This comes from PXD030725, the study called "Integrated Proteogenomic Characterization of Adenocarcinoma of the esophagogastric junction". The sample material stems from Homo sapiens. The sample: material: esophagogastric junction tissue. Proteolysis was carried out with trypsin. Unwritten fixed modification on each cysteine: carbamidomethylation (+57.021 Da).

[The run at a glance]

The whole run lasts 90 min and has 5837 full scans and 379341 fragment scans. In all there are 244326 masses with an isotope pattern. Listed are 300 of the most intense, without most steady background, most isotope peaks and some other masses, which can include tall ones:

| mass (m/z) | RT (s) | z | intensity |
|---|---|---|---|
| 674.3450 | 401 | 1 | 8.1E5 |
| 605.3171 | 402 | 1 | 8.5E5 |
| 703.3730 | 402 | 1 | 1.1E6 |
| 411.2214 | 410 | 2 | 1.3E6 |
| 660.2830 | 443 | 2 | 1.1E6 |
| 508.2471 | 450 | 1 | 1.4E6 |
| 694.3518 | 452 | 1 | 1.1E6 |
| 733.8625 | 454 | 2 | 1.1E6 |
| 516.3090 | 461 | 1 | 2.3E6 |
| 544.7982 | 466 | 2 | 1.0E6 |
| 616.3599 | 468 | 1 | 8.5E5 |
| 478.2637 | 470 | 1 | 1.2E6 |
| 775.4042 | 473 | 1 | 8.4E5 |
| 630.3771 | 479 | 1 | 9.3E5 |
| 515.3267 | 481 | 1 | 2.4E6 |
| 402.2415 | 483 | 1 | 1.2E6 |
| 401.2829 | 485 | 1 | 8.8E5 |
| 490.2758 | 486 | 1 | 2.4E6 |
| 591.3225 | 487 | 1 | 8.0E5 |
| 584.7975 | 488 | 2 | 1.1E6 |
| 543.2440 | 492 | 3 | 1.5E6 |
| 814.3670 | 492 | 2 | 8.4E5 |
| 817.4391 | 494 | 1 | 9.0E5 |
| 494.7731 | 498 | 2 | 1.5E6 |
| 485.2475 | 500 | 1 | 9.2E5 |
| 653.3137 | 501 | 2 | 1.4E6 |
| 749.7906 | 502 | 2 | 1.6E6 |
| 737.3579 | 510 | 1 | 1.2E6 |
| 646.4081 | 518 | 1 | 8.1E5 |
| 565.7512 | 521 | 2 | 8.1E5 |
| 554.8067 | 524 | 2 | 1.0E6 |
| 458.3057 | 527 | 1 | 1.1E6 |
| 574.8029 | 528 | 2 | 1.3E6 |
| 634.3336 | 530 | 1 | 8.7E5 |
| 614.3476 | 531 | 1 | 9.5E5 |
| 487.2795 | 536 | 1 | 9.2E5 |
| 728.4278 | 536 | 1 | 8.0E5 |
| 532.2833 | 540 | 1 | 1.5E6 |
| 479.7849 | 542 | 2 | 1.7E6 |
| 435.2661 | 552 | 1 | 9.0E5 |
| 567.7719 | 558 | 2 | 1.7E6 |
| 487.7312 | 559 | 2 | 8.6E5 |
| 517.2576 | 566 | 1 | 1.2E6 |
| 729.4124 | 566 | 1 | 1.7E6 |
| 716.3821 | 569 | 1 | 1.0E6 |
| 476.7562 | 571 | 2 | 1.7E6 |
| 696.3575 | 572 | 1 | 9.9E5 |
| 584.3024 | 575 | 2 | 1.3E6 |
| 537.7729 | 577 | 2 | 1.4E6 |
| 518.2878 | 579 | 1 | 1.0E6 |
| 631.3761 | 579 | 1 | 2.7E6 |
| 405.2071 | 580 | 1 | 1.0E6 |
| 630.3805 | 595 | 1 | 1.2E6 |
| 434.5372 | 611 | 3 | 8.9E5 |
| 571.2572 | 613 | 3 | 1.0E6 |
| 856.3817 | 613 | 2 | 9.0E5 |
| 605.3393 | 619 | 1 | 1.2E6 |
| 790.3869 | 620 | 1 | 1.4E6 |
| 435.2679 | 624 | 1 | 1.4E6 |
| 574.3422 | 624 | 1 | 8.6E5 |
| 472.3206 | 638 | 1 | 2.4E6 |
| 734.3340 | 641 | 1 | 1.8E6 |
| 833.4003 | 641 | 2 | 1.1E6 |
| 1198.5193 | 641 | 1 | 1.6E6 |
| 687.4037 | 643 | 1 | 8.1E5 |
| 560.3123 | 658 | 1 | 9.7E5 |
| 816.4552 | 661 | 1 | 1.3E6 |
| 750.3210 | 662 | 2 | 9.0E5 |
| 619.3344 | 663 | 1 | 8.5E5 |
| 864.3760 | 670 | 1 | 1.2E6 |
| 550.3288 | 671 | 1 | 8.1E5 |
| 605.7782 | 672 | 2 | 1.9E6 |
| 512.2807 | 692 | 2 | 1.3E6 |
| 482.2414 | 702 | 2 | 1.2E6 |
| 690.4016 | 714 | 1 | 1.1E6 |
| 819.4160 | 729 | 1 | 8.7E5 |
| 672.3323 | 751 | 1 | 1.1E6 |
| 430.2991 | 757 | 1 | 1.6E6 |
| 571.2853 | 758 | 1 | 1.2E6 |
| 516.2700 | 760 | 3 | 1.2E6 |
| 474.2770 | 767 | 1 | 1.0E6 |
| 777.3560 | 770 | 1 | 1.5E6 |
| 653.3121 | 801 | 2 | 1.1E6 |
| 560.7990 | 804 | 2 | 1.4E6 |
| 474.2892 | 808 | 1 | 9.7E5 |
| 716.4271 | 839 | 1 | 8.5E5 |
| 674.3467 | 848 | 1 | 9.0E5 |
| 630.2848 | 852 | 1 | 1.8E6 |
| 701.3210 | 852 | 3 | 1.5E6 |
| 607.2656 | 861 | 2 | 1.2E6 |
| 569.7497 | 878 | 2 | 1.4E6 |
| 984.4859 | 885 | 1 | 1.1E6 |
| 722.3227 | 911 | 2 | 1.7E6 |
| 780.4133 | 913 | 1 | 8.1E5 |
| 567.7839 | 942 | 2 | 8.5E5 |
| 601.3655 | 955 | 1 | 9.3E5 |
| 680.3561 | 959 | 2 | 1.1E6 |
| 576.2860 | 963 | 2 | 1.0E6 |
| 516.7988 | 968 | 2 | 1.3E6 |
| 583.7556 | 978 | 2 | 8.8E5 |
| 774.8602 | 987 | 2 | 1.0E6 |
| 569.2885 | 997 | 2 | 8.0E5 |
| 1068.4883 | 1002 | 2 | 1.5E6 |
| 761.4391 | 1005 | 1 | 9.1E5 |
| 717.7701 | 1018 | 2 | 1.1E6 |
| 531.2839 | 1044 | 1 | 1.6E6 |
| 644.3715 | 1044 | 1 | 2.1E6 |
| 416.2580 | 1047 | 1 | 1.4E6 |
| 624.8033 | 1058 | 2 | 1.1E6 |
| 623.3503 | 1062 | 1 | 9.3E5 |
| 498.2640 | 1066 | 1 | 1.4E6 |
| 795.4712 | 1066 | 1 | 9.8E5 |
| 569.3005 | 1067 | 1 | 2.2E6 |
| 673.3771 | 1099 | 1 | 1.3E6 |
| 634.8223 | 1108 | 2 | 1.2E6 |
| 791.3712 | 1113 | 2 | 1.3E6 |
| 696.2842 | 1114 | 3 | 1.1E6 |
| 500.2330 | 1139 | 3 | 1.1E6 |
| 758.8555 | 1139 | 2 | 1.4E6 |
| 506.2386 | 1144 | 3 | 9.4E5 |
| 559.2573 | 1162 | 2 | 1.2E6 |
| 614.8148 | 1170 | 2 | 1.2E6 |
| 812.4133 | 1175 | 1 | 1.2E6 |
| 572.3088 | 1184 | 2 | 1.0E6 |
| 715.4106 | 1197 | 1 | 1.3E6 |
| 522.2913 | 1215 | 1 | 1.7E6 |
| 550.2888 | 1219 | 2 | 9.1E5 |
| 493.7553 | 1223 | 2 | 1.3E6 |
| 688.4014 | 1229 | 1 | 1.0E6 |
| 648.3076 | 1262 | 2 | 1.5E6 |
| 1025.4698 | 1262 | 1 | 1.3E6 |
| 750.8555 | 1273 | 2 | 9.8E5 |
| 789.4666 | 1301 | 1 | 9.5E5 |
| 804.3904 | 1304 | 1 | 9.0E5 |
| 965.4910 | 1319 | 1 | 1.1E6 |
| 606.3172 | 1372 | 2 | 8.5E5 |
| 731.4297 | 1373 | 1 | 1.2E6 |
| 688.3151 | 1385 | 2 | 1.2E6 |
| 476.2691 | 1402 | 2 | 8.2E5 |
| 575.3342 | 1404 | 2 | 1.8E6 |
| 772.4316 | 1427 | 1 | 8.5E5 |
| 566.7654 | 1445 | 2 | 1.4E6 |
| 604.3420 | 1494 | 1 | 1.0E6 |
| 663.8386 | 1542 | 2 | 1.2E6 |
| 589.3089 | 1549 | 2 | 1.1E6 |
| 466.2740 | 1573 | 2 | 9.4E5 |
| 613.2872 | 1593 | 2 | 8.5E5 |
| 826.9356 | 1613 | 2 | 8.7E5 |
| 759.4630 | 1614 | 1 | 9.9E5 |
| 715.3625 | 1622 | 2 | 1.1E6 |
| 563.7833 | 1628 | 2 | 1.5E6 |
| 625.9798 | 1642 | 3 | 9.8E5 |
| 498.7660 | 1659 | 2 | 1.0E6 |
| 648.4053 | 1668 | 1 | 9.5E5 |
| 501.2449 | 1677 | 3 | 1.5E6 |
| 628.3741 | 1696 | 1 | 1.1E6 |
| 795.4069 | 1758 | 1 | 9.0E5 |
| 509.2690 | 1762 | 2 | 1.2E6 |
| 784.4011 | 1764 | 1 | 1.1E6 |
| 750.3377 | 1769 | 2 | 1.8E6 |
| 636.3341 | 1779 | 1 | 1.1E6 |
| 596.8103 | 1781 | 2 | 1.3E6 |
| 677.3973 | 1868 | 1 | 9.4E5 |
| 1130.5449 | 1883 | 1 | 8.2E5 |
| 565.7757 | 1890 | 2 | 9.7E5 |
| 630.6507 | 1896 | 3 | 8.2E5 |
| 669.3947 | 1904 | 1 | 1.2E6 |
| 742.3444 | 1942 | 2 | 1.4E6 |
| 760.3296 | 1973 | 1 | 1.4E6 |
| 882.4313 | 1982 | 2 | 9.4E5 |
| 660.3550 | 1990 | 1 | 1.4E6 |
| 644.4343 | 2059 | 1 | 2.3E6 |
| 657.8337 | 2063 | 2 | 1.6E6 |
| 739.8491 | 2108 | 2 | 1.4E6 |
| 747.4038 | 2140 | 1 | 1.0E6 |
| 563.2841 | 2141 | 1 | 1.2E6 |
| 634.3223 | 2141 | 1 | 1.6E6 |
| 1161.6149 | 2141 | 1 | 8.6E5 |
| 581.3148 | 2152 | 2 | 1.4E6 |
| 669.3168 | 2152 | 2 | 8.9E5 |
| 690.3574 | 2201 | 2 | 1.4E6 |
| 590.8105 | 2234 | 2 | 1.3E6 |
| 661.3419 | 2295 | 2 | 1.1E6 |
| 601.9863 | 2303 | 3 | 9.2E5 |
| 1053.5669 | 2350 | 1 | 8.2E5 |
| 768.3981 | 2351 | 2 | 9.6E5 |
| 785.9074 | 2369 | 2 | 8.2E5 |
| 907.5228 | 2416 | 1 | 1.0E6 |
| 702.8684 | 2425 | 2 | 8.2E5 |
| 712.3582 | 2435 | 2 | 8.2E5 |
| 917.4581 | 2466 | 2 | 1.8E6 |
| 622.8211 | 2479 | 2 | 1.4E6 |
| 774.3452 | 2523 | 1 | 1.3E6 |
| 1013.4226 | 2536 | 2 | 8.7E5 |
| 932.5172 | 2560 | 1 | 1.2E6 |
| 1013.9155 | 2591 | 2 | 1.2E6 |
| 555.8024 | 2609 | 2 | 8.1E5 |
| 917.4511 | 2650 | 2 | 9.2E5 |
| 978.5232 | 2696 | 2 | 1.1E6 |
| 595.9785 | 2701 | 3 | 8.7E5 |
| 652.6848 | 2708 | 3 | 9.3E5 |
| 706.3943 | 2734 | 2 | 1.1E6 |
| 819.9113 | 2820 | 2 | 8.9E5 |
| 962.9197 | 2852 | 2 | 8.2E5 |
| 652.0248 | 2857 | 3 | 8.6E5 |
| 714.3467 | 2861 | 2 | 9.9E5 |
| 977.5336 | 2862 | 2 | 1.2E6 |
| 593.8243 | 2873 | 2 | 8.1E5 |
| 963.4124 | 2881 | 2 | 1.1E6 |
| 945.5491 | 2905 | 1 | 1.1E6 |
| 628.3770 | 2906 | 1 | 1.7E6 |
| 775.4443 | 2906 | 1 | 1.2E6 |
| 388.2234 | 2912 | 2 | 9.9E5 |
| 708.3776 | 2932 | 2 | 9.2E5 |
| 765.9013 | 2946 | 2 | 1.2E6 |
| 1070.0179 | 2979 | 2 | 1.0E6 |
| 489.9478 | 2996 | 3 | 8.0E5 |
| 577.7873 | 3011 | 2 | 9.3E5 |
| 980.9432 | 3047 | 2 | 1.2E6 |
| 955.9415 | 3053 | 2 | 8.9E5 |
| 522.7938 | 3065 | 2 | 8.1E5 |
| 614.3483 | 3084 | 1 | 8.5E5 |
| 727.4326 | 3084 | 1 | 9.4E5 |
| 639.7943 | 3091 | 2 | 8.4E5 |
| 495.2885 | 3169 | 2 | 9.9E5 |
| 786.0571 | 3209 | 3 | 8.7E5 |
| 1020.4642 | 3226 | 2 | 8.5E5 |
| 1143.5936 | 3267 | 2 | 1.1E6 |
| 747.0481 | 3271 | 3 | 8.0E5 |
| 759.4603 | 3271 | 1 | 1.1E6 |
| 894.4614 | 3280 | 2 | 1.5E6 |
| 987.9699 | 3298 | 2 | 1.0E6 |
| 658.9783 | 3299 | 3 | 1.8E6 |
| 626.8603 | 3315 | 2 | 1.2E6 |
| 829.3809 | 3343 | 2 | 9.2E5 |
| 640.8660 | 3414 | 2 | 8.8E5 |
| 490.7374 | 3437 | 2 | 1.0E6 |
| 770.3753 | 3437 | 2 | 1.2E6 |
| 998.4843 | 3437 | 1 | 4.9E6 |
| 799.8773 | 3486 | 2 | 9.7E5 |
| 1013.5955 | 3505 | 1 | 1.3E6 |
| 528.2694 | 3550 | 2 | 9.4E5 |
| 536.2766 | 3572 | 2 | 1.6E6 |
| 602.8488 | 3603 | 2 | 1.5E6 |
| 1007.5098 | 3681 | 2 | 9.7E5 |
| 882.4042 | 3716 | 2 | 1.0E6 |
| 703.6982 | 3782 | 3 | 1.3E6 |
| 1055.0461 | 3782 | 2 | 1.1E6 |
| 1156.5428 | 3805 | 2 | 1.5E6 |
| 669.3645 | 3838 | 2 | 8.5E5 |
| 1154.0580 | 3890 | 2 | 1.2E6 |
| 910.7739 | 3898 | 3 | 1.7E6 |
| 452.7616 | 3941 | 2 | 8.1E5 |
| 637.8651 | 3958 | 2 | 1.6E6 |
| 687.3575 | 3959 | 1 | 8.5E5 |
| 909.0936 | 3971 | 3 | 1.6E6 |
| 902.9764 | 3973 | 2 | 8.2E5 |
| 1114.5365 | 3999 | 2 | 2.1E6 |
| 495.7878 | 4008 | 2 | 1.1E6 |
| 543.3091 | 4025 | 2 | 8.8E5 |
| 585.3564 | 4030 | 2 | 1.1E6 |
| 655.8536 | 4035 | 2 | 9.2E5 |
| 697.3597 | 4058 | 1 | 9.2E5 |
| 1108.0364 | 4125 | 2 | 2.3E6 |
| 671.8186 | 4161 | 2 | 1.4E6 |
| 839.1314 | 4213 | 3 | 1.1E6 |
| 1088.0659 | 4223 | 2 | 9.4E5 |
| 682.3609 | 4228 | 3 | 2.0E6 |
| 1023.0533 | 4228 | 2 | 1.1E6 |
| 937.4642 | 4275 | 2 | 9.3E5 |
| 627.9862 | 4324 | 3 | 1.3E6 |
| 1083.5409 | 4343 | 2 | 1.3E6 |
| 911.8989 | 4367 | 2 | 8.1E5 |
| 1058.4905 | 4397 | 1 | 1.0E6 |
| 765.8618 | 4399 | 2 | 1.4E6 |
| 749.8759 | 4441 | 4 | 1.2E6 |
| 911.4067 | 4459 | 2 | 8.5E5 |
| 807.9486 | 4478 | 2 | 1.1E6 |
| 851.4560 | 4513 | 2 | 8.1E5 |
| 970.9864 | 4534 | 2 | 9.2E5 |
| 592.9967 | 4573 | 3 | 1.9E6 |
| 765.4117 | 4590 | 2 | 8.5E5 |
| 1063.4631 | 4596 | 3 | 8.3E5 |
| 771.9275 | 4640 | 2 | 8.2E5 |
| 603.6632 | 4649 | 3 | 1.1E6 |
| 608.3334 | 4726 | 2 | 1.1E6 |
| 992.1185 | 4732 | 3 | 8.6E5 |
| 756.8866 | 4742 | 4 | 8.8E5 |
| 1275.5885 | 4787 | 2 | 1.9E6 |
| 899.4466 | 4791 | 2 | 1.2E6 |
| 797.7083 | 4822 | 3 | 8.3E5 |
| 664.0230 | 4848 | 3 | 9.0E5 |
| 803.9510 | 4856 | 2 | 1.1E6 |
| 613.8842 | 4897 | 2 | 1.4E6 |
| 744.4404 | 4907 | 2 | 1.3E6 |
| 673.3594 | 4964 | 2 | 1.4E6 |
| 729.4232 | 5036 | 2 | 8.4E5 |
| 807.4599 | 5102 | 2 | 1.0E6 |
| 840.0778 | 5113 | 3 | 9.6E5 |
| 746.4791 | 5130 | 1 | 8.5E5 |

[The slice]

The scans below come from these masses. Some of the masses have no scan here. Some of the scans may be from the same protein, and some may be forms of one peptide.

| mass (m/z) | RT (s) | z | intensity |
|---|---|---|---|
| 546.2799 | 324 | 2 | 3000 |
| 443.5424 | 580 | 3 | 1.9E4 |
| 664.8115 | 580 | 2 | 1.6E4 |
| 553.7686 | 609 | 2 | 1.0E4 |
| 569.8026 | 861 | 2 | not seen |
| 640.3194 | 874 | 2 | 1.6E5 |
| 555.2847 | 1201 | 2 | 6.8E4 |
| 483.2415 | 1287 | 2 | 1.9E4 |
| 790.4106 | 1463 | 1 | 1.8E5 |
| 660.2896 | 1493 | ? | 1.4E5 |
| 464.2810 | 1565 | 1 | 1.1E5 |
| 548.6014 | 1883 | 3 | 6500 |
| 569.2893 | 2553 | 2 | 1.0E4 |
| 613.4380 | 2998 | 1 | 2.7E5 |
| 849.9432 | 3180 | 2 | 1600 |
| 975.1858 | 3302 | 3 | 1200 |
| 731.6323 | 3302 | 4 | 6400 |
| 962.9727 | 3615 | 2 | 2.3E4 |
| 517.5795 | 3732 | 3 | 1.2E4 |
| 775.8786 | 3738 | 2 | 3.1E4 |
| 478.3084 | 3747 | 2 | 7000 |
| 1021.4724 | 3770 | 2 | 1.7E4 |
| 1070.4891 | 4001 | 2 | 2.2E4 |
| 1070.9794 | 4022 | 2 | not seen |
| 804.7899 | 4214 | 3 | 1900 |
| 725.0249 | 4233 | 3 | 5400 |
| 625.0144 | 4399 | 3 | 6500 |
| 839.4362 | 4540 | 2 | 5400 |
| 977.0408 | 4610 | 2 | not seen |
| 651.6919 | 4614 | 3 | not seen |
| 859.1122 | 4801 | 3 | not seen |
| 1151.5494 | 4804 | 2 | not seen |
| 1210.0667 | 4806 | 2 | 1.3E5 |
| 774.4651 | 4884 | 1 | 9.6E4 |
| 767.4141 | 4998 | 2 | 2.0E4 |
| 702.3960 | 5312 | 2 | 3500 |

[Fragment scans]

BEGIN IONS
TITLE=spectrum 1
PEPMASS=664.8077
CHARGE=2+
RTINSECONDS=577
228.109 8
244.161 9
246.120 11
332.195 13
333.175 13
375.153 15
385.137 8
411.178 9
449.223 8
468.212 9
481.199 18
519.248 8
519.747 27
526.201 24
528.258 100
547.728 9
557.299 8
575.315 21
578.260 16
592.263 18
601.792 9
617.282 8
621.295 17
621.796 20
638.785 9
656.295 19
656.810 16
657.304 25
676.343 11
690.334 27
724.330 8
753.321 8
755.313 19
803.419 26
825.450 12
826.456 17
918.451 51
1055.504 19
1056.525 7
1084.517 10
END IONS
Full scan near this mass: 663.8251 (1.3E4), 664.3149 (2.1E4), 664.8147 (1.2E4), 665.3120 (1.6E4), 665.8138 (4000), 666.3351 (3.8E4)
Likeliest peptide: SWHDIDKDNAK (0.99)
Assignments:
332.195: y3
575.315: y5
690.334: y6
803.419: y7
918.451: y8
1055.504: y9
528.258: y9 2+
621.295: y10 2+
411.178: b3
526.201: b4
557.299: y5-H2O
519.248: y9-H2O 2+
519.747: y9-NH3 2+
547.728: b9-NH3 2+
246.120: a2
656.295: parent-NH3 2+
481.199: HDID internal
621.796: y10 2+ M+1

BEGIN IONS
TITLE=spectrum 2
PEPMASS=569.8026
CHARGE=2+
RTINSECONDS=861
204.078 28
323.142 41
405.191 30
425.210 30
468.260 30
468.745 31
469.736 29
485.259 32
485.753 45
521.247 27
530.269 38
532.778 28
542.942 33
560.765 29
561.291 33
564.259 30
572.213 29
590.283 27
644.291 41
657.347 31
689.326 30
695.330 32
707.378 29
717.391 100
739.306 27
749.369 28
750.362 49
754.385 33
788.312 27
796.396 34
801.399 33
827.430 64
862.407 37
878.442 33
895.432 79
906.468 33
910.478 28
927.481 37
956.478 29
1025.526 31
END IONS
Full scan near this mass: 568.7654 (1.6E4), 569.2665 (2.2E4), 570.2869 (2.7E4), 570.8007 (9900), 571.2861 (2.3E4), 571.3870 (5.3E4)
Likeliest peptide: GQHVICVTPK (0.65); alternatively something unlisted (0.35)
Assignments:
717.391: y6
323.142: b3
695.330: b6
895.432: b8
468.260: y8-H2O 2+
468.745: y8-NH3 2+
532.778: y9-NH3 2+
405.191: b4-NH3
561.291: parent-NH3 2+

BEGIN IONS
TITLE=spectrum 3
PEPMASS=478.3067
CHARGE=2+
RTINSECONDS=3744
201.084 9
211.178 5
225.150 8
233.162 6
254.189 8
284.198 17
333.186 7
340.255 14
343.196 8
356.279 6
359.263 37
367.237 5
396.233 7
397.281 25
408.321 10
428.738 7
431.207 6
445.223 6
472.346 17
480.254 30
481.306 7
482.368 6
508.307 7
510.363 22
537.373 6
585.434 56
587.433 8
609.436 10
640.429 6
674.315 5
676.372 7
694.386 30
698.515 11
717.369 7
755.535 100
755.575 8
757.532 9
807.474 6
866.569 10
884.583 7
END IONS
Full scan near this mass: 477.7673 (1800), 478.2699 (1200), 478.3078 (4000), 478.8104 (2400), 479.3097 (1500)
Likeliest peptide: AEGILLLVK (0.99)
Assignments:
359.263: y3
472.346: y4
585.434: y5
698.515: y6
755.535: y7
884.583: y8
201.084: b2
866.569: y8-H2O
340.255: ILL internal
397.281: GILL internal

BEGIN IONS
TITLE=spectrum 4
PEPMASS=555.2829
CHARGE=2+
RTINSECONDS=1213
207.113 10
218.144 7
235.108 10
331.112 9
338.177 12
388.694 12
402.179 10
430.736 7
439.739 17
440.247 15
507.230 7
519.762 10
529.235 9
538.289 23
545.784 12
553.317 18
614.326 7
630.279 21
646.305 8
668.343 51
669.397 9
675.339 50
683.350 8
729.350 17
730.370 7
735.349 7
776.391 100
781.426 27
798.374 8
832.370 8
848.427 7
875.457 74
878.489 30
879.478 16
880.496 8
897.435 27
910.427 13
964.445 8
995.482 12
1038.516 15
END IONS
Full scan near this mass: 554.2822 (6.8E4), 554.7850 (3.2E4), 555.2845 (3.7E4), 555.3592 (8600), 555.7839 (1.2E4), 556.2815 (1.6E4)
Likeliest peptide: AYVTHYLDK (0.99)
Assignments:
538.289: y4
675.339: y5
338.177: y5 2+
776.391: y6
388.694: y6 2+
875.457: y7
1038.516: y8
519.762: y8 2+
235.108: b2
735.349: b6
848.427: b7
207.113: a2
529.235: HYLD internal

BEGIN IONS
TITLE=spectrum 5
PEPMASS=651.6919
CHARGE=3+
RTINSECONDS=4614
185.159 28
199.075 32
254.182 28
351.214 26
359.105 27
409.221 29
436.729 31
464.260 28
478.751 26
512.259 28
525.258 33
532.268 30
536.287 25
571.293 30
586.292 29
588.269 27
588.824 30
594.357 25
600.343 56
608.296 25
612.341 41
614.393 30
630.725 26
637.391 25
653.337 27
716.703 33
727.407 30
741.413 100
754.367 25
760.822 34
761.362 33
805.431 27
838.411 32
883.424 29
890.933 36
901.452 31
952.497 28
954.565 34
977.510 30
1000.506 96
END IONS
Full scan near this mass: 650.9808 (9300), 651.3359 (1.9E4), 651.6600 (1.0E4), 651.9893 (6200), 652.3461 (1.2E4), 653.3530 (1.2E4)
Likeliest peptide: IIDTVAQVIVFQTYTNK (0.90)
Assignments:
525.258: y4
754.367: y6
901.452: y7
1000.506: y8
741.413: b7
608.296: y5-H2O
883.424: y7-H2O

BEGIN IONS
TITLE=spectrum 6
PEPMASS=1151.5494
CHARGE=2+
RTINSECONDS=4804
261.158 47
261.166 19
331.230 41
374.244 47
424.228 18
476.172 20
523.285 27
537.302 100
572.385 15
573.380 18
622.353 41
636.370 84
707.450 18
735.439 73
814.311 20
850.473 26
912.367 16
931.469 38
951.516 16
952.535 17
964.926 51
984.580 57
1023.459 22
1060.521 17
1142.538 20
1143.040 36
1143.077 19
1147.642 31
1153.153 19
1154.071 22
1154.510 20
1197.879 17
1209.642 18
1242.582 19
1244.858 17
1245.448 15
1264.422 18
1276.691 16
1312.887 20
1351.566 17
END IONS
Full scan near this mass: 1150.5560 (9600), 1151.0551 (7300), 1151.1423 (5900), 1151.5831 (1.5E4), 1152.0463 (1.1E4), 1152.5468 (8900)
Likeliest peptide: IFLYVVDTCMEDEDLQALK (0.99)
Assignments:
331.230: y3
931.469: y8
1060.521: y9
1351.566: y11
964.926: y16 2+
261.158: b2
374.244: b3
537.302: b4
636.370: b5
735.439: b6
850.473: b7
951.516: b8
1242.582: b10
1142.538: parent-H2O 2+
1143.040: parent-NH3 2+
523.285: FLYV internal

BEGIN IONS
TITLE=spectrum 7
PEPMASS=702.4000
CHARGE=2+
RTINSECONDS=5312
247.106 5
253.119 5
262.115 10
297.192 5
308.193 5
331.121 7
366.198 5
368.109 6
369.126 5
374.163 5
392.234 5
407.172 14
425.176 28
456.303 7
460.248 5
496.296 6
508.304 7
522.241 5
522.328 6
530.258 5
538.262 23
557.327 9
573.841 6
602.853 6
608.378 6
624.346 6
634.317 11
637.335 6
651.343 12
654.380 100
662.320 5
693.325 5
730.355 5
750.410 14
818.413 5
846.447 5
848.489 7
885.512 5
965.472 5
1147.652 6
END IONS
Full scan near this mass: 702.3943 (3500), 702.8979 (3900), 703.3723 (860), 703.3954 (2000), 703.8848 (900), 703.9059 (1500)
Likeliest peptide: NFYIIVPPLTLN (0.99)
Assignments:
557.327: y5
654.380: y6
262.115: b2
425.176: b3
538.262: b4
651.343: b5
750.410: b6
407.172: b3-H2O
634.317: b5-NH3
308.193: PPL internal

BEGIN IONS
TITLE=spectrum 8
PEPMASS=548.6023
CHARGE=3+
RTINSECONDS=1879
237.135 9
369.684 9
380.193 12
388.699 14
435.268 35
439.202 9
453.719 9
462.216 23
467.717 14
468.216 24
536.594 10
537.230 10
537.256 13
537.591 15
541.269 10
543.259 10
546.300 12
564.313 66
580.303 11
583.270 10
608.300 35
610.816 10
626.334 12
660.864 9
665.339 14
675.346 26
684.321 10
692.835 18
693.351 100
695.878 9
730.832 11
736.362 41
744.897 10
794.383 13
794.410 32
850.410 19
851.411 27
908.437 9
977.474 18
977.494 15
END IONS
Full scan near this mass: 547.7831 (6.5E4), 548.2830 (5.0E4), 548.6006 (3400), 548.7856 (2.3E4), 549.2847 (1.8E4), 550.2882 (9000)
Likeliest peptide: IEHVEQNTEEFLR (0.99)
Assignments:
435.268: y3
564.313: y4
693.351: y5
794.410: y6
908.437: y7
583.270: y9 2+
380.193: b3
608.300: b5
736.362: b6
850.410: b7
546.300: y4-H2O
675.346: y5-H2O
388.699: y6-H2O 2+
692.835: y11-NH3 2+
467.717: b8-NH3 2+
580.303: a5
237.135: HV internal

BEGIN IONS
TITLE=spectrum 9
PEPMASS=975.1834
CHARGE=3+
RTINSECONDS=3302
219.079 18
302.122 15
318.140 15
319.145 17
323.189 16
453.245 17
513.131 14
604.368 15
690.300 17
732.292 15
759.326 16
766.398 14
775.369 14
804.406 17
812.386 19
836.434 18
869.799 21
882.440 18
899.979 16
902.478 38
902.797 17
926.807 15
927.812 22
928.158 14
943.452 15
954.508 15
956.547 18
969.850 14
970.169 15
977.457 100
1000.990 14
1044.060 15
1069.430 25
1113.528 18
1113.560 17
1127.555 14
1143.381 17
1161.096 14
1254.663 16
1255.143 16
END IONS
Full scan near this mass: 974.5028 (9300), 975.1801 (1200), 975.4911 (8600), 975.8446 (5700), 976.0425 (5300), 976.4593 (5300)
Likeliest peptide: SMVVADSVSHITQHLQHQALHSISVAK (0.60); alternatively something unlisted (0.40)
Assignments:
604.368: y6
219.079: b2
690.300: b7

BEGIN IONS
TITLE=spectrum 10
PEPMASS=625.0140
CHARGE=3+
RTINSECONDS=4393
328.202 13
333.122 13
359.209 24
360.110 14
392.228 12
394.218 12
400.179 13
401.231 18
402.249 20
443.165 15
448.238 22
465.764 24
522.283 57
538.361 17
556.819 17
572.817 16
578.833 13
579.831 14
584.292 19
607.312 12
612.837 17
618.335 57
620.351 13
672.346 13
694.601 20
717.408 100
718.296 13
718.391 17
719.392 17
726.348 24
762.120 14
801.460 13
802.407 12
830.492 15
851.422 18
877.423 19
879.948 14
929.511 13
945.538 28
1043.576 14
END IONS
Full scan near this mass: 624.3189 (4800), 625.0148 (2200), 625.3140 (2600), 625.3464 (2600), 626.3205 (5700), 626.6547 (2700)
Likeliest peptide: PLLHGSPVQNIVGILCR (0.85); alternatively something unlisted (0.15)
Assignments:
448.238: y3
618.335: y5
717.408: y6
359.209: y6 2+
830.492: y7
801.460: b8
401.231: b8 2+
929.511: b9
1043.576: b10
522.283: b10 2+
578.833: b11 2+
392.228: b8-H2O 2+

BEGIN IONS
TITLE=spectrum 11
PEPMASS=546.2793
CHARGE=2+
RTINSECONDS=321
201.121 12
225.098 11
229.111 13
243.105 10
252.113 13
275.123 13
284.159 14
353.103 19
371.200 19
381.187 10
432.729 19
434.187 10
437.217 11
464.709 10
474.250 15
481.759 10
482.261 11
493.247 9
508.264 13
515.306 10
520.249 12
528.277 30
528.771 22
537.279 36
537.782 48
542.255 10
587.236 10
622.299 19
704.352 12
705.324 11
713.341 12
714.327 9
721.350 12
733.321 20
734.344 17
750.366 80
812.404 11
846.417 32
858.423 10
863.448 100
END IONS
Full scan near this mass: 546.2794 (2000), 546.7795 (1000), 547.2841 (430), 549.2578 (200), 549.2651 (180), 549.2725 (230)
Likeliest peptide: EVLQNHHSK (0.99)
Assignments:
371.200: y3
508.264: y4
622.299: y5
750.366: y6
863.448: y7
481.759: y8 2+
721.350: b6
858.423: b7
846.417: y7-NH3
464.709: b8-NH3 2+
201.121: a2
537.279: parent-H2O 2+
225.098: HS internal
275.123: HH internal
493.247: LQNH internal
482.261: y8 2+ M+1
537.782: parent-H2O 2+ M+1

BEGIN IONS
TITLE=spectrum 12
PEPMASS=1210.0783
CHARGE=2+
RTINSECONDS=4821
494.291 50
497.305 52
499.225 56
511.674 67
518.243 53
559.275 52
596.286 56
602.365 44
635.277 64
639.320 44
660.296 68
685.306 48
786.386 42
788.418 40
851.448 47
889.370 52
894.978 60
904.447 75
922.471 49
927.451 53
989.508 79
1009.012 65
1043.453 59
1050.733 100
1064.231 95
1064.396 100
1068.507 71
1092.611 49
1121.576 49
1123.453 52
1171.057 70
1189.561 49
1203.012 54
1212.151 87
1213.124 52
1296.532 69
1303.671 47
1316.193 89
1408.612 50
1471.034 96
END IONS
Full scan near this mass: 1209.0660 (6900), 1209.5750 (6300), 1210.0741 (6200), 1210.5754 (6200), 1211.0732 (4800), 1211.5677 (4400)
Likeliest peptide: TFYNLTTVALHDWATYSEMR (0.60); alternatively something unlisted (0.40)
Assignments:
685.306: y5
1043.453: y8
1408.612: y11
639.320: b5
922.471: b8-H2O

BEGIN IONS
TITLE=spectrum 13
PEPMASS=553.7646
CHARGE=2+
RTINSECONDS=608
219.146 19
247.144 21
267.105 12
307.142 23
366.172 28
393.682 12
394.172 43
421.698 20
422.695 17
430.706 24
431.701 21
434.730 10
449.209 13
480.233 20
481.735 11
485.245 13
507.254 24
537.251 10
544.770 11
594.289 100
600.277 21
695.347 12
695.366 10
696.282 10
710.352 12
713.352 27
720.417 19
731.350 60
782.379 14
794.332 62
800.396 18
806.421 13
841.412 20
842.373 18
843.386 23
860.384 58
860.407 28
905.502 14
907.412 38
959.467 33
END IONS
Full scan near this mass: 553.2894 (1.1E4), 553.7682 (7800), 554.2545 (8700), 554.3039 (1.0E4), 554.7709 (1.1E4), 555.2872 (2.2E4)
Likeliest peptide: FVEHSISCK (0.99)
Assignments:
307.142: y2
394.172: y3
507.254: y4
594.289: y5
731.350: y6
366.172: y6 2+
860.384: y7
430.706: y7 2+
959.467: y8
480.233: y8 2+
247.144: b2
600.277: b5
713.352: b6
800.396: b7
842.373: y7-H2O
421.698: y7-H2O 2+
695.347: b6-H2O
782.379: b7-H2O
219.146: a2
544.770: parent-H2O 2+
267.105: EH internal

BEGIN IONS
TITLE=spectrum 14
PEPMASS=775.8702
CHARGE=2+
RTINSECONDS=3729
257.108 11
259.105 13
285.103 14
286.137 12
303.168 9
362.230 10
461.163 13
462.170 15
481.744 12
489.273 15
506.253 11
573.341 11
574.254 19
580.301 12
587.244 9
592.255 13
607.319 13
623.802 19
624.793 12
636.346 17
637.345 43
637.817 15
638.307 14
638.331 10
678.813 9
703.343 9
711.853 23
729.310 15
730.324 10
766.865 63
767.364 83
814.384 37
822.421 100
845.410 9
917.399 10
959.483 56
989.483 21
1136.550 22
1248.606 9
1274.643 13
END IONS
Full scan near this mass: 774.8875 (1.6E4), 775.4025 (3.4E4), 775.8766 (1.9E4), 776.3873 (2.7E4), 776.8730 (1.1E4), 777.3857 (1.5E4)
Likeliest peptide: EFDSLHWFQSVR (0.99)
Assignments:
489.273: y4
636.346: y5
822.421: y6
959.483: y7
580.301: y9 2+
1274.643: y10
637.817: y10 2+
592.255: b5
729.310: b6
259.105: b2-H2O
461.163: b4-H2O
574.254: b5-H2O
587.244: b9-NH3 2+
766.865: parent-H2O 2+
767.364: parent-NH3 2+

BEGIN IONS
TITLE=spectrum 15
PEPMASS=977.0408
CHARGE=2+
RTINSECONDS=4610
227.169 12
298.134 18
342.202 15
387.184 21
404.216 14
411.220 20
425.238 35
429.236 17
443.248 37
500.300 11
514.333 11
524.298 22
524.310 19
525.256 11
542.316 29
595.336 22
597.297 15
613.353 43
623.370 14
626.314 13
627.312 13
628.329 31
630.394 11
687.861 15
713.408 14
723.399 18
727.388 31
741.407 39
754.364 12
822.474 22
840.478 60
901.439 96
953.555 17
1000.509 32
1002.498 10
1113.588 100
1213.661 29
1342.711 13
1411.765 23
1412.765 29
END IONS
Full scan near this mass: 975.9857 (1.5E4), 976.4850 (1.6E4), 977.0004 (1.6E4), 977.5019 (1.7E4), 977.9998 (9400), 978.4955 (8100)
Same neutral mass as scan 5, in a different charge state and at about the same time. Recurring here: scan 5's b7, y6, y7 and y8.
Likeliest peptide: IIDTVAQVIVFQTYTNK (0.99)
Assignments:
626.314: y5
754.364: y6
901.439: y7
1000.509: y8
1113.588: y9
1411.765: y12
342.202: b3
443.248: b4
542.316: b5
613.353: b6
741.407: b7
840.478: b8
953.555: b9
425.238: b4-H2O
524.310: b5-H2O
595.336: b6-H2O
723.399: b7-H2O
822.474: b8-H2O
387.184: DTVA internal
429.236: IDTV internal
1412.765: y12 M+1

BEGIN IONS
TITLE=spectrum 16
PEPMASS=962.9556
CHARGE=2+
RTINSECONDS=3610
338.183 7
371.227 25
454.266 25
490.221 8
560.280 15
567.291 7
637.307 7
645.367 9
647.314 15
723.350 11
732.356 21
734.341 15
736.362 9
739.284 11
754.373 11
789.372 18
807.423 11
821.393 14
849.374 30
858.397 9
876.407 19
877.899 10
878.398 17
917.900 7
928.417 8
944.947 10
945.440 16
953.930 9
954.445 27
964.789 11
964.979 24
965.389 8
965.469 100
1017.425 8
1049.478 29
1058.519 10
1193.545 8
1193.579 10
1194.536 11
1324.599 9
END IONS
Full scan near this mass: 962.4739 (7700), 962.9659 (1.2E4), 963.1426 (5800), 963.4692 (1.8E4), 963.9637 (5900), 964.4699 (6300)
Likeliest peptide: AVISTMEGSSLDSSGFSLH (0.99)
Assignments:
560.280: y5
647.314: y6
734.341: y7
849.374: y8
1049.478: y10
1193.545: y12
877.899: y17 2+
371.227: b4
732.356: b7
789.372: b8
876.407: b9
338.183: y3-H2O
454.266: b5-H2O
858.397: b9-H2O
945.440: b10-H2O
1058.519: b11-H2O
953.930: parent-H2O 2+
954.445: parent-NH3 2+
878.398: y17 2+ M+1

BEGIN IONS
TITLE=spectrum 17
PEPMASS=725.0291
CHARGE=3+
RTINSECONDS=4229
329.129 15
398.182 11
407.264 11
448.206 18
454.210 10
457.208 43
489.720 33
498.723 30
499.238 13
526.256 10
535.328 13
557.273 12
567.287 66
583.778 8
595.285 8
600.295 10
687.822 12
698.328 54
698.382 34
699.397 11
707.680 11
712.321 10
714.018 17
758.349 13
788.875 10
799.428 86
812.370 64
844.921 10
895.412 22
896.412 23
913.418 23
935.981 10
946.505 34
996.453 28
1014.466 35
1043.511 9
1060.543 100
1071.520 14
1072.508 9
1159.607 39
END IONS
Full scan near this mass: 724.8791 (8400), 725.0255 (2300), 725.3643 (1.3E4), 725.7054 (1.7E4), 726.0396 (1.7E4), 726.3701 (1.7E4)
Likeliest peptide: THGTGIMNTTVNFTYQFLK (0.99)
Assignments:
407.264: y3
535.328: y4
698.382: y5
799.428: y6
946.505: y7
1060.543: y8
1159.607: y9
454.210: b5
567.287: b6
698.328: b7
812.370: b8
913.418: b9
457.208: b9 2+
1014.466: b10
557.273: b11 2+
687.822: b13 2+
1043.511: y8-NH3
398.182: b8-NH3 2+
895.412: b9-H2O
448.206: b9-H2O 2+
996.453: b10-H2O
498.723: b10-H2O 2+
896.412: b9-H2O M+1

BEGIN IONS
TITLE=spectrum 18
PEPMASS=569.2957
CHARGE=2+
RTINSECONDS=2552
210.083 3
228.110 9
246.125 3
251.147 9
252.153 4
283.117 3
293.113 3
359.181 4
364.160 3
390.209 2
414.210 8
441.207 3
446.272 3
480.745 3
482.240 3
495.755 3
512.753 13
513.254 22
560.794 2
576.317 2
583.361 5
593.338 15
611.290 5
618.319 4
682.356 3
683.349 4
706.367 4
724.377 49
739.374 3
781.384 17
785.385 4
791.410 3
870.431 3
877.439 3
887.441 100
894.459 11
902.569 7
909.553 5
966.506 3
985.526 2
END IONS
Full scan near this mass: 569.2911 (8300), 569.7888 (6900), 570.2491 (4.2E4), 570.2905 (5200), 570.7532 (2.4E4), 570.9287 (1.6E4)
Likeliest peptide: LHYMFSALR (0.99)
Assignments:
446.272: y4
593.338: y5
724.377: y6
887.441: y7
512.753: y8 2+
251.147: b2
414.210: b3
482.240: b8 2+
576.317: y5-NH3
706.367: y6-H2O

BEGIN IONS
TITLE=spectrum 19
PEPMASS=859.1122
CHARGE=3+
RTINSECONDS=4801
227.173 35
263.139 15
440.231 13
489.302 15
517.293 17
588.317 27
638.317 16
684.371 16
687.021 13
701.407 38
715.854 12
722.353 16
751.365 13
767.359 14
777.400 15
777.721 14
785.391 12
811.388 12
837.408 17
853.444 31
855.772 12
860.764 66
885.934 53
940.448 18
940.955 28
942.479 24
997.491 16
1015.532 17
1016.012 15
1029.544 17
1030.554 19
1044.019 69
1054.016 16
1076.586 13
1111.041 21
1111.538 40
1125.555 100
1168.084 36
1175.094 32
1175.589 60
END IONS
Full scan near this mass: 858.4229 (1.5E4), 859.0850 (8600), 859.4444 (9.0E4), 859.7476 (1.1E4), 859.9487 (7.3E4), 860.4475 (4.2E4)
Likeliest peptide: LLVYGFIPHCTQATLCALIQEK (0.90)
Assignments:
517.293: y4
701.407: y6
1015.532: y17 2+
1044.019: y18 2+
1125.555: y19 2+
1175.094: y20 2+
227.173: b2
489.302: b4
853.444: parent-NH3 3+
1175.589: y20 2+ M+1

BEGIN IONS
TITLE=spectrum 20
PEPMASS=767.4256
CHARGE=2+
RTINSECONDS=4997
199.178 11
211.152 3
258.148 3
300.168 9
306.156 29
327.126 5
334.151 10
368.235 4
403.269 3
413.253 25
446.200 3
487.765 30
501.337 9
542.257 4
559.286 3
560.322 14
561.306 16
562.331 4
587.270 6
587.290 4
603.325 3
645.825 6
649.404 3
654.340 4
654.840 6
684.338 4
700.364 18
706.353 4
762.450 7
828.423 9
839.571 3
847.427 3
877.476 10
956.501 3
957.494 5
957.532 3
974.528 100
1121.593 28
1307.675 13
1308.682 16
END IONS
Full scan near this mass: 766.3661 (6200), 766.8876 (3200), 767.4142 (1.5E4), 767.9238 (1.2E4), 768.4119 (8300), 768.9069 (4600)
Likeliest peptide: IIWFPDNFLIQK (0.99)
Assignments:
501.337: y4
762.450: y6
877.476: y7
974.528: y8
487.765: y8 2+
1121.593: y9
561.306: y9 2+
1307.675: y10
654.340: y10 2+
413.253: b3
560.322: b4
258.148: y2-NH3
957.494: y8-NH3
645.825: y10-NH3 2+
199.178: a2
300.168: IW internal
334.151: WF internal
700.364: PDNFLI internal
654.840: y10 2+ M+1
1308.682: y10 M+1

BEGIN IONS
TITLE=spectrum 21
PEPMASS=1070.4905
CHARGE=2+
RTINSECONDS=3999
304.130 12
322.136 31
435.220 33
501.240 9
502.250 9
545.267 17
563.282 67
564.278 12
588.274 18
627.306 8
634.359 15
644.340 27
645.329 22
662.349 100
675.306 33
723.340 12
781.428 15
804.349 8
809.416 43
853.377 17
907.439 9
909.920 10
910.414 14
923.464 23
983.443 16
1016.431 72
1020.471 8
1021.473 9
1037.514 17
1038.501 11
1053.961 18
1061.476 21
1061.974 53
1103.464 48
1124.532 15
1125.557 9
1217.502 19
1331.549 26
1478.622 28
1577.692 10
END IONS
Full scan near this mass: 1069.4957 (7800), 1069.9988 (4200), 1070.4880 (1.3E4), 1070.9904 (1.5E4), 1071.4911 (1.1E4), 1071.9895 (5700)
Likeliest peptide: SSFLQVFNNSPDESSYYR (0.99)
Assignments:
501.240: y3
588.274: y4
675.306: y5
804.349: y6
1016.431: y8
1103.464: y9
1217.502: y10
1331.549: y11
1478.622: y12
1577.692: y13
853.377: y14 2+
909.920: y15 2+
983.443: y16 2+
322.136: b3
435.220: b4
563.282: b5
662.349: b6
809.416: b7
923.464: b8
1037.514: b9
1124.532: b10
304.130: b3-H2O
545.267: b5-H2O
644.340: b6-H2O
645.329: b6-NH3
1020.471: b9-NH3
634.359: a6
781.428: a7
1061.476: parent-H2O 2+
1061.974: parent-NH3 2+
910.414: y15 2+ M+1
1021.473: b9-NH3 M+1

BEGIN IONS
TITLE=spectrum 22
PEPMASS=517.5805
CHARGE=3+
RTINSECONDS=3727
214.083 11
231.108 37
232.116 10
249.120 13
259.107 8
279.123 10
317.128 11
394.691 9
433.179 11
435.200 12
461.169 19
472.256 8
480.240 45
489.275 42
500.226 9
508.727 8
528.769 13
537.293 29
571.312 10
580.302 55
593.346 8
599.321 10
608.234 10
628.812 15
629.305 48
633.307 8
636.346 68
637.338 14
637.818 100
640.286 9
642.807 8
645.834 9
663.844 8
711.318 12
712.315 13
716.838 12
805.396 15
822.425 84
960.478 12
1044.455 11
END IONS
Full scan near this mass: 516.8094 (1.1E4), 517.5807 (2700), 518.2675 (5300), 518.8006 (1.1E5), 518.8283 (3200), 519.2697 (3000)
Same neutral mass as scan 14, at another charge and at about the same time. The peaks in common include scan 14's y4, y5, y6, y9 2+ and y10 2+.
Likeliest peptide: EFDSLHWFQSVR (0.99)
Assignments:
489.275: y4
636.346: y5
822.425: y6
480.240: y7 2+
580.302: y9 2+
637.818: y10 2+
472.256: y4-NH3
805.396: y6-NH3
628.812: y10-H2O 2+
629.305: y10-NH3 2+
259.107: b2-H2O
461.169: b4-H2O
1044.455: b8-H2O
249.120: a2

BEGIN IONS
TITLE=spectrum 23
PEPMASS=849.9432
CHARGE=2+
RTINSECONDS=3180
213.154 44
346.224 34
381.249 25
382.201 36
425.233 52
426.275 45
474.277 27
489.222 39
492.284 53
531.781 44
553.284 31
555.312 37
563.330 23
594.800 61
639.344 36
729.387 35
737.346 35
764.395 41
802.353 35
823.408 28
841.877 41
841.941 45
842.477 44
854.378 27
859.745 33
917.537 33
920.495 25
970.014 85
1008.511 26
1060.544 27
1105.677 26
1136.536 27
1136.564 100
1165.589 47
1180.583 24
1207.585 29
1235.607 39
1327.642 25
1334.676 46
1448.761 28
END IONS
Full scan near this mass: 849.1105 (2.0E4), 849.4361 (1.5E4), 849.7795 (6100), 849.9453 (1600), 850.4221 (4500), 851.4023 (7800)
Likeliest peptide: HLLQAPVDDAQEILH (0.55); alternatively something unlisted (0.45)
Assignments:
639.344: y5
1136.564: y10
1207.585: y11
1448.761: y13
492.284: b4
563.330: b5
1060.544: b10
594.800: b11 2+
346.224: b3-H2O
474.277: b4-H2O

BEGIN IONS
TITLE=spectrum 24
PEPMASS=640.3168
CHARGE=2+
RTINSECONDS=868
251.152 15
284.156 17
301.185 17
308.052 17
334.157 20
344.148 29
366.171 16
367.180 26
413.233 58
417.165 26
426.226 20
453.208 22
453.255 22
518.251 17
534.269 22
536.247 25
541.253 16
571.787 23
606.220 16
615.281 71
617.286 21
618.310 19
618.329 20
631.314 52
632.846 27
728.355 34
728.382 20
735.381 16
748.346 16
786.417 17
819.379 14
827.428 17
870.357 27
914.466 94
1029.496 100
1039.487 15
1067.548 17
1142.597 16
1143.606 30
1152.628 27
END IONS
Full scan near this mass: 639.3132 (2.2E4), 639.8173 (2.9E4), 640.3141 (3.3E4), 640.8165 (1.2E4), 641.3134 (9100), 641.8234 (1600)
Likeliest peptide: HLDSVLSDHTR (0.99)
Assignments:
413.233: y3
615.281: y5
728.382: y6
827.428: y7
914.466: y8
1029.496: y9
1142.597: y10
571.787: y10 2+
251.152: b2
366.171: b3
453.208: b4
534.269: b5-H2O
631.314: parent-H2O 2+

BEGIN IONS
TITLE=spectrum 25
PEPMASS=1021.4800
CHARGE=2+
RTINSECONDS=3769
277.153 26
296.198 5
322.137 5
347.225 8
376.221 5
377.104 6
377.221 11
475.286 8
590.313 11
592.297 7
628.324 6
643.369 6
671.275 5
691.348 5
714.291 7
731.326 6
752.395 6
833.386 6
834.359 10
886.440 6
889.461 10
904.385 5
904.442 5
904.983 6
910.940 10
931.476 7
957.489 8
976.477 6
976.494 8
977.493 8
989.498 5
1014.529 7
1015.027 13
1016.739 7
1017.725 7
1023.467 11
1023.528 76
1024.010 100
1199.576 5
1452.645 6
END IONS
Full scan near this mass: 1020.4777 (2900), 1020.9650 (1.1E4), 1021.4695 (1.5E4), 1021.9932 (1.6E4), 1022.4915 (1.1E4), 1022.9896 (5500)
Likeliest peptide: LYVVDTCMEDEDLQALK (0.80); alternatively something unlisted (0.20)
Assignments:
931.476: y8
1452.645: y12
277.153: b2
376.221: b3
475.286: b4
590.313: b5
691.348: b6
833.386: b7-H2O

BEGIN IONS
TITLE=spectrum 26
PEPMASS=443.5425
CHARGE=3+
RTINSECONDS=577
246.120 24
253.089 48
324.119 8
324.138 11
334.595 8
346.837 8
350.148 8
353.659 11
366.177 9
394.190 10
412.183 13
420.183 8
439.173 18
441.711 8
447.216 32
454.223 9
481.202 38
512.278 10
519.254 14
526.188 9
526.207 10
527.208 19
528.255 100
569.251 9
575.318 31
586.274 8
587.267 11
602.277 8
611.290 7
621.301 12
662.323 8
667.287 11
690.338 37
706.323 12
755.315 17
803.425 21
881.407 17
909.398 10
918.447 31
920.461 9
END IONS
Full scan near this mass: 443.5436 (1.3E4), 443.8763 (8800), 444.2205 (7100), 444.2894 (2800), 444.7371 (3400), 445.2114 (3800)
Same neutral mass as scan 1, at another charge and at about the same time. Shared peaks include scan 1's b4, y5, y6, y7, y8, y9 2+ and y10 2+.
Likeliest peptide: SWHDIDKDNAK (0.99)
Assignments:
447.216: y4
575.318: y5
690.338: y6
803.425: y7
918.447: y8
528.255: y9 2+
621.301: y10 2+
526.207: b4
441.711: b7 2+
519.254: y9-H2O 2+
246.120: a2
366.177: HDI internal
439.173: WHD internal
481.202: HDID internal

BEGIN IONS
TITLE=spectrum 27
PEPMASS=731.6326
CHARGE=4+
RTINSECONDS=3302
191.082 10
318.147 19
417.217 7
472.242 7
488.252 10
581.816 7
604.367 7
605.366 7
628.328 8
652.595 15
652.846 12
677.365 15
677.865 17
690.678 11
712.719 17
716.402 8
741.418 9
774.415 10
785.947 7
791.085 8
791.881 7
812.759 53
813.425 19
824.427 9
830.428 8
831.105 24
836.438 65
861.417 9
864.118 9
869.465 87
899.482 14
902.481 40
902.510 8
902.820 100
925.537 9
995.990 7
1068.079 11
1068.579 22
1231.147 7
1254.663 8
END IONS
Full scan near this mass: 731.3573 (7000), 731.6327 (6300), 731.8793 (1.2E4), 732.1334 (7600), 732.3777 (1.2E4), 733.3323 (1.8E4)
Likeliest peptide: SMVVADSVSHITQHLQHQALHSISVAK (0.90)
Assignments:
604.367: y6
741.418: y7
925.537: y9
716.402: y13 2+
899.482: y16 2+
1068.079: y19 2+
774.415: y21 3+
812.759: y22 3+
836.438: y23 3+
869.465: y24 3+
902.481: y25 3+
318.147: b3
417.217: b4
488.252: b5
690.678: b19 3+
191.082: a2
902.820: y25 3+ M+1
1068.579: y19 2+ M+1

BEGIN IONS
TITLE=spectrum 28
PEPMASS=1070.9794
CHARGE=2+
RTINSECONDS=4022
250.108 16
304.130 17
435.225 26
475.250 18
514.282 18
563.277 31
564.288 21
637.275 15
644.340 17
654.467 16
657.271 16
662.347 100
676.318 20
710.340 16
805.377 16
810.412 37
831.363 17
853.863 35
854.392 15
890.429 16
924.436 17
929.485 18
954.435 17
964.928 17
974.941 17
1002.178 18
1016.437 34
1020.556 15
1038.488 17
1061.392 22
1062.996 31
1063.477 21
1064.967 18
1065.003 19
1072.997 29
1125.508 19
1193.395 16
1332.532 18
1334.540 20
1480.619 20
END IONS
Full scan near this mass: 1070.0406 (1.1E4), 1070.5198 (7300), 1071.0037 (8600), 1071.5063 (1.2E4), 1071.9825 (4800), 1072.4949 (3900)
Likeliest peptide: SSFLQVFN[Deamidated]NSPDESSYYR (0.20); alternatively SSFLQVFNN[Deamidated]SPDESSYYR (0.20); alternatively something unlisted (0.60)
Positional isomers that this scan does not fully resolve.
Assignments (first sequence):
1016.437: y8
1332.532: y11
853.863: y14 2+
435.225: b4
563.277: b5
662.347: b6
924.436: b8
1038.488: b9
1125.508: b10
974.941: y16-H2O 2+
304.130: b3-H2O
644.340: b6-H2O

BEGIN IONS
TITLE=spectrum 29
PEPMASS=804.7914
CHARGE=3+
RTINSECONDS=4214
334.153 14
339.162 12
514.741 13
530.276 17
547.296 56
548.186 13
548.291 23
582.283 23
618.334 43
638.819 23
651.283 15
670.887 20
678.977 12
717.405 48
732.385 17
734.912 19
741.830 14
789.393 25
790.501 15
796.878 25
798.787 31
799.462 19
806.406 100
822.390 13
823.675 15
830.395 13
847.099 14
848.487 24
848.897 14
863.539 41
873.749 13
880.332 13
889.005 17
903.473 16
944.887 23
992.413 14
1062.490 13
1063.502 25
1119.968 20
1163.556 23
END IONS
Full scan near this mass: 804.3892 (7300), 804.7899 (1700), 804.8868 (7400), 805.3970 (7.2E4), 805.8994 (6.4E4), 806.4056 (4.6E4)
Relative to scan 10, the neutral mass is about 539.33 Da heavier. Shared peaks include that scan's y5 and y6. Shifted by that mass, divided by the ion's charge: that scan's b8 2+ to 670.887 (b13 2+ here), b11 2+ to 848.487 (b16 2+ here).
Likeliest peptide: LGNVRPLLHGSPVQNIVGILCR (0.60); alternatively something unlisted (0.40)
Assignments:
618.334: y5
717.405: y6
863.539: b8
670.887: b13 2+
734.912: b14 2+
848.487: b16 2+
889.005: b17-H2O 2+
798.787: parent-H2O 3+

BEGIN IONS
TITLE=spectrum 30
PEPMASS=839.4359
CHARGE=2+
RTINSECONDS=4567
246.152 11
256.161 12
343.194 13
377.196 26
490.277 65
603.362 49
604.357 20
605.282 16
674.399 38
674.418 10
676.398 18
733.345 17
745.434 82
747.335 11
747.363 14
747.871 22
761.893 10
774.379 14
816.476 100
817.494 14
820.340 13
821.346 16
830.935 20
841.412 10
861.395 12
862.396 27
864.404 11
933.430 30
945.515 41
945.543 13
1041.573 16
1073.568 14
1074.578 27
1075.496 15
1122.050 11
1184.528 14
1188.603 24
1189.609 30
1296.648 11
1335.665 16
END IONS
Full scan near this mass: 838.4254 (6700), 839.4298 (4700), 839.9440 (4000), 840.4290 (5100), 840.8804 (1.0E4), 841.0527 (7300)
Likeliest peptide: IAASFDQEAAAILMAR (0.99)
Assignments:
246.152: y2
377.196: y3
490.277: y4
603.362: y5
674.399: y6
745.434: y7
816.476: y8
945.515: y9
1073.568: y10
1335.665: y12
747.363: y14 2+
256.161: b3
343.194: b4
605.282: b6
733.345: b7
862.396: b8
933.430: b9
1075.496: b11
1188.603: b12
774.379: y15-NH3 2+
830.935: parent-NH3 2+
747.871: y14 2+ M+1
1189.609: b12 M+1

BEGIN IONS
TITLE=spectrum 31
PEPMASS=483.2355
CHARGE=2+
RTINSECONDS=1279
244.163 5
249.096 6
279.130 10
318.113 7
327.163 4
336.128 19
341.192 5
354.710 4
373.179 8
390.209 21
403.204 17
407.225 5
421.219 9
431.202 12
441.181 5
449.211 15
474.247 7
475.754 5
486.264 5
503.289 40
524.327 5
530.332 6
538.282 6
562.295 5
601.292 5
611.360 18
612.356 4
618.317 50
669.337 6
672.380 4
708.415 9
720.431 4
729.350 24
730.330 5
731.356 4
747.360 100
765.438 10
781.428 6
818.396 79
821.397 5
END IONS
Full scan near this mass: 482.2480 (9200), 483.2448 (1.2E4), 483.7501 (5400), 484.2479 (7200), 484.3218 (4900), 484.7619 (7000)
Likeliest peptide: FAEDLTNR (0.99)
Assignments:
390.209: y3
503.289: y4
618.317: y5
747.360: y6
818.396: y7
373.179: y3-NH3
486.264: y4-NH3
601.292: y5-NH3
729.350: y6-H2O
730.330: y6-NH3

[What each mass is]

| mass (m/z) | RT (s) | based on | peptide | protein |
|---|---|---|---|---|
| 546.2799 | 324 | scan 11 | EVLQNHHSK | PARP4 |
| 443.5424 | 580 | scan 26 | SWHDIDKDNAK | SEC23A |
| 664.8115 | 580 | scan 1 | SWHDIDKDNAK | SEC23A |
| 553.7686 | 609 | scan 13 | FVEHSISCK | WASHC4 |
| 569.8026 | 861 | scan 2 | GQHVICVTPK (uncertain) | KAT8, if the peptide is right |
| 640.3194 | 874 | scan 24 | HLDSVLSDHTR | WASHC4 |
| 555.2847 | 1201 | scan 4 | AYVTHYLDK | WASHC4 |
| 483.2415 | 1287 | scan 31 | FAEDLTNR | WASHC4 |
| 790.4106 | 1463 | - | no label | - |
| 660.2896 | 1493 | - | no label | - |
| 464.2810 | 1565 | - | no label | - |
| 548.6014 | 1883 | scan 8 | IEHVEQNTEEFLR | PARP4 |
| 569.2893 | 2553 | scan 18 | LHYMFSALR | WASHC4 |
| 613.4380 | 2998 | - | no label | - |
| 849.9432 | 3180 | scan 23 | HLLQAPVDDAQEILH (uncertain) | SEC23A, if the peptide is right |
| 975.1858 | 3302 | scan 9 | SMVVADSVSHITQHLQHQALHSISVAK (uncertain) | WASHC4, if the peptide is right |
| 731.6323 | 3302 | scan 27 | SMVVADSVSHITQHLQHQALHSISVAK | WASHC4 |
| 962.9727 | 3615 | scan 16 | AVISTMEGSSLDSSGFSLH | PARP4 |
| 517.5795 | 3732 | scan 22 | EFDSLHWFQSVR | WASHC4 |
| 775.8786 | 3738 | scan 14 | EFDSLHWFQSVR | WASHC4 |
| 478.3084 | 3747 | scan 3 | AEGILLLVK | PARP4 |
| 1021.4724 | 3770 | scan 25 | LYVVDTCMEDEDLQALK (uncertain) | SEC23A, if the peptide is right |
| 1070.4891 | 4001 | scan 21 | SSFLQVFNNSPDESSYYR | SEC23A |
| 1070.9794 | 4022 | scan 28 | SSFLQVFN[Deamidated]NSPDESSYYR (only a guess) | SEC23A, if the peptide is right |
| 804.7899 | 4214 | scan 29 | LGNVRPLLHGSPVQNIVGILCR (uncertain) | PARP4, if the peptide is right |
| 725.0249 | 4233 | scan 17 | THGTGIMNTTVNFTYQFLK | WASHC4 |
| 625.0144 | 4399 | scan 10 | PLLHGSPVQNIVGILCR | PARP4 |
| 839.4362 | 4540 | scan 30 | IAASFDQEAAAILMAR | SEC23A |
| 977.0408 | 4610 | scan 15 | IIDTVAQVIVFQTYTNK | PARP4 |
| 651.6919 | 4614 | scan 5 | IIDTVAQVIVFQTYTNK | PARP4 |
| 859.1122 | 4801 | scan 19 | LLVYGFIPHCTQATLCALIQEK | PARP4 |
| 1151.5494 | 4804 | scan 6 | IFLYVVDTCMEDEDLQALK | SEC23A |
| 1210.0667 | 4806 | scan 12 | TFYNLTTVALHDWATYSEMR (uncertain) | WASHC4, if the peptide is right |
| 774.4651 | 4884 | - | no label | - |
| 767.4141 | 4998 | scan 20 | IIWFPDNFLIQK | WASHC4 |
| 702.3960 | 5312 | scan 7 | NFYIIVPPLTLN | WASHC4 |

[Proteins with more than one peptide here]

- Scans 1, 6, 21, 26 and 30: 4 peptides of Protein transport protein Sec23A (SEC23A, Q15436). These scans cover residues 130-148, 312-322, 513-528 and 587-604 of its 765 residues. Scans 23, 25 and 28 may belong here too.
- Scans 3, 5, 8, 10, 11, 15, 16 and 19: 7 peptides of Protein mono-ADP-ribosyltransferase PARP4 (PARP4, Q9UKK3). These scans cover residues 297-305, 382-394, 398-406, 435-451, 632-648, 814-832 and 1084-1105 of its 1724 residues. Scan 29 may belong here too.
- Scans 4, 7, 13, 14, 17, 18, 20, 22, 24, 27 and 31: 10 peptides of WASH complex subunit 4 (WASHC4, Q2M389). These scans cover residues 356-367, 429-436, 494-520, 630-638, 727-735, 829-847, 972-982, 1012-1032 and 1066-1077 of its 1173 residues. Scans 9 and 12 may belong here too.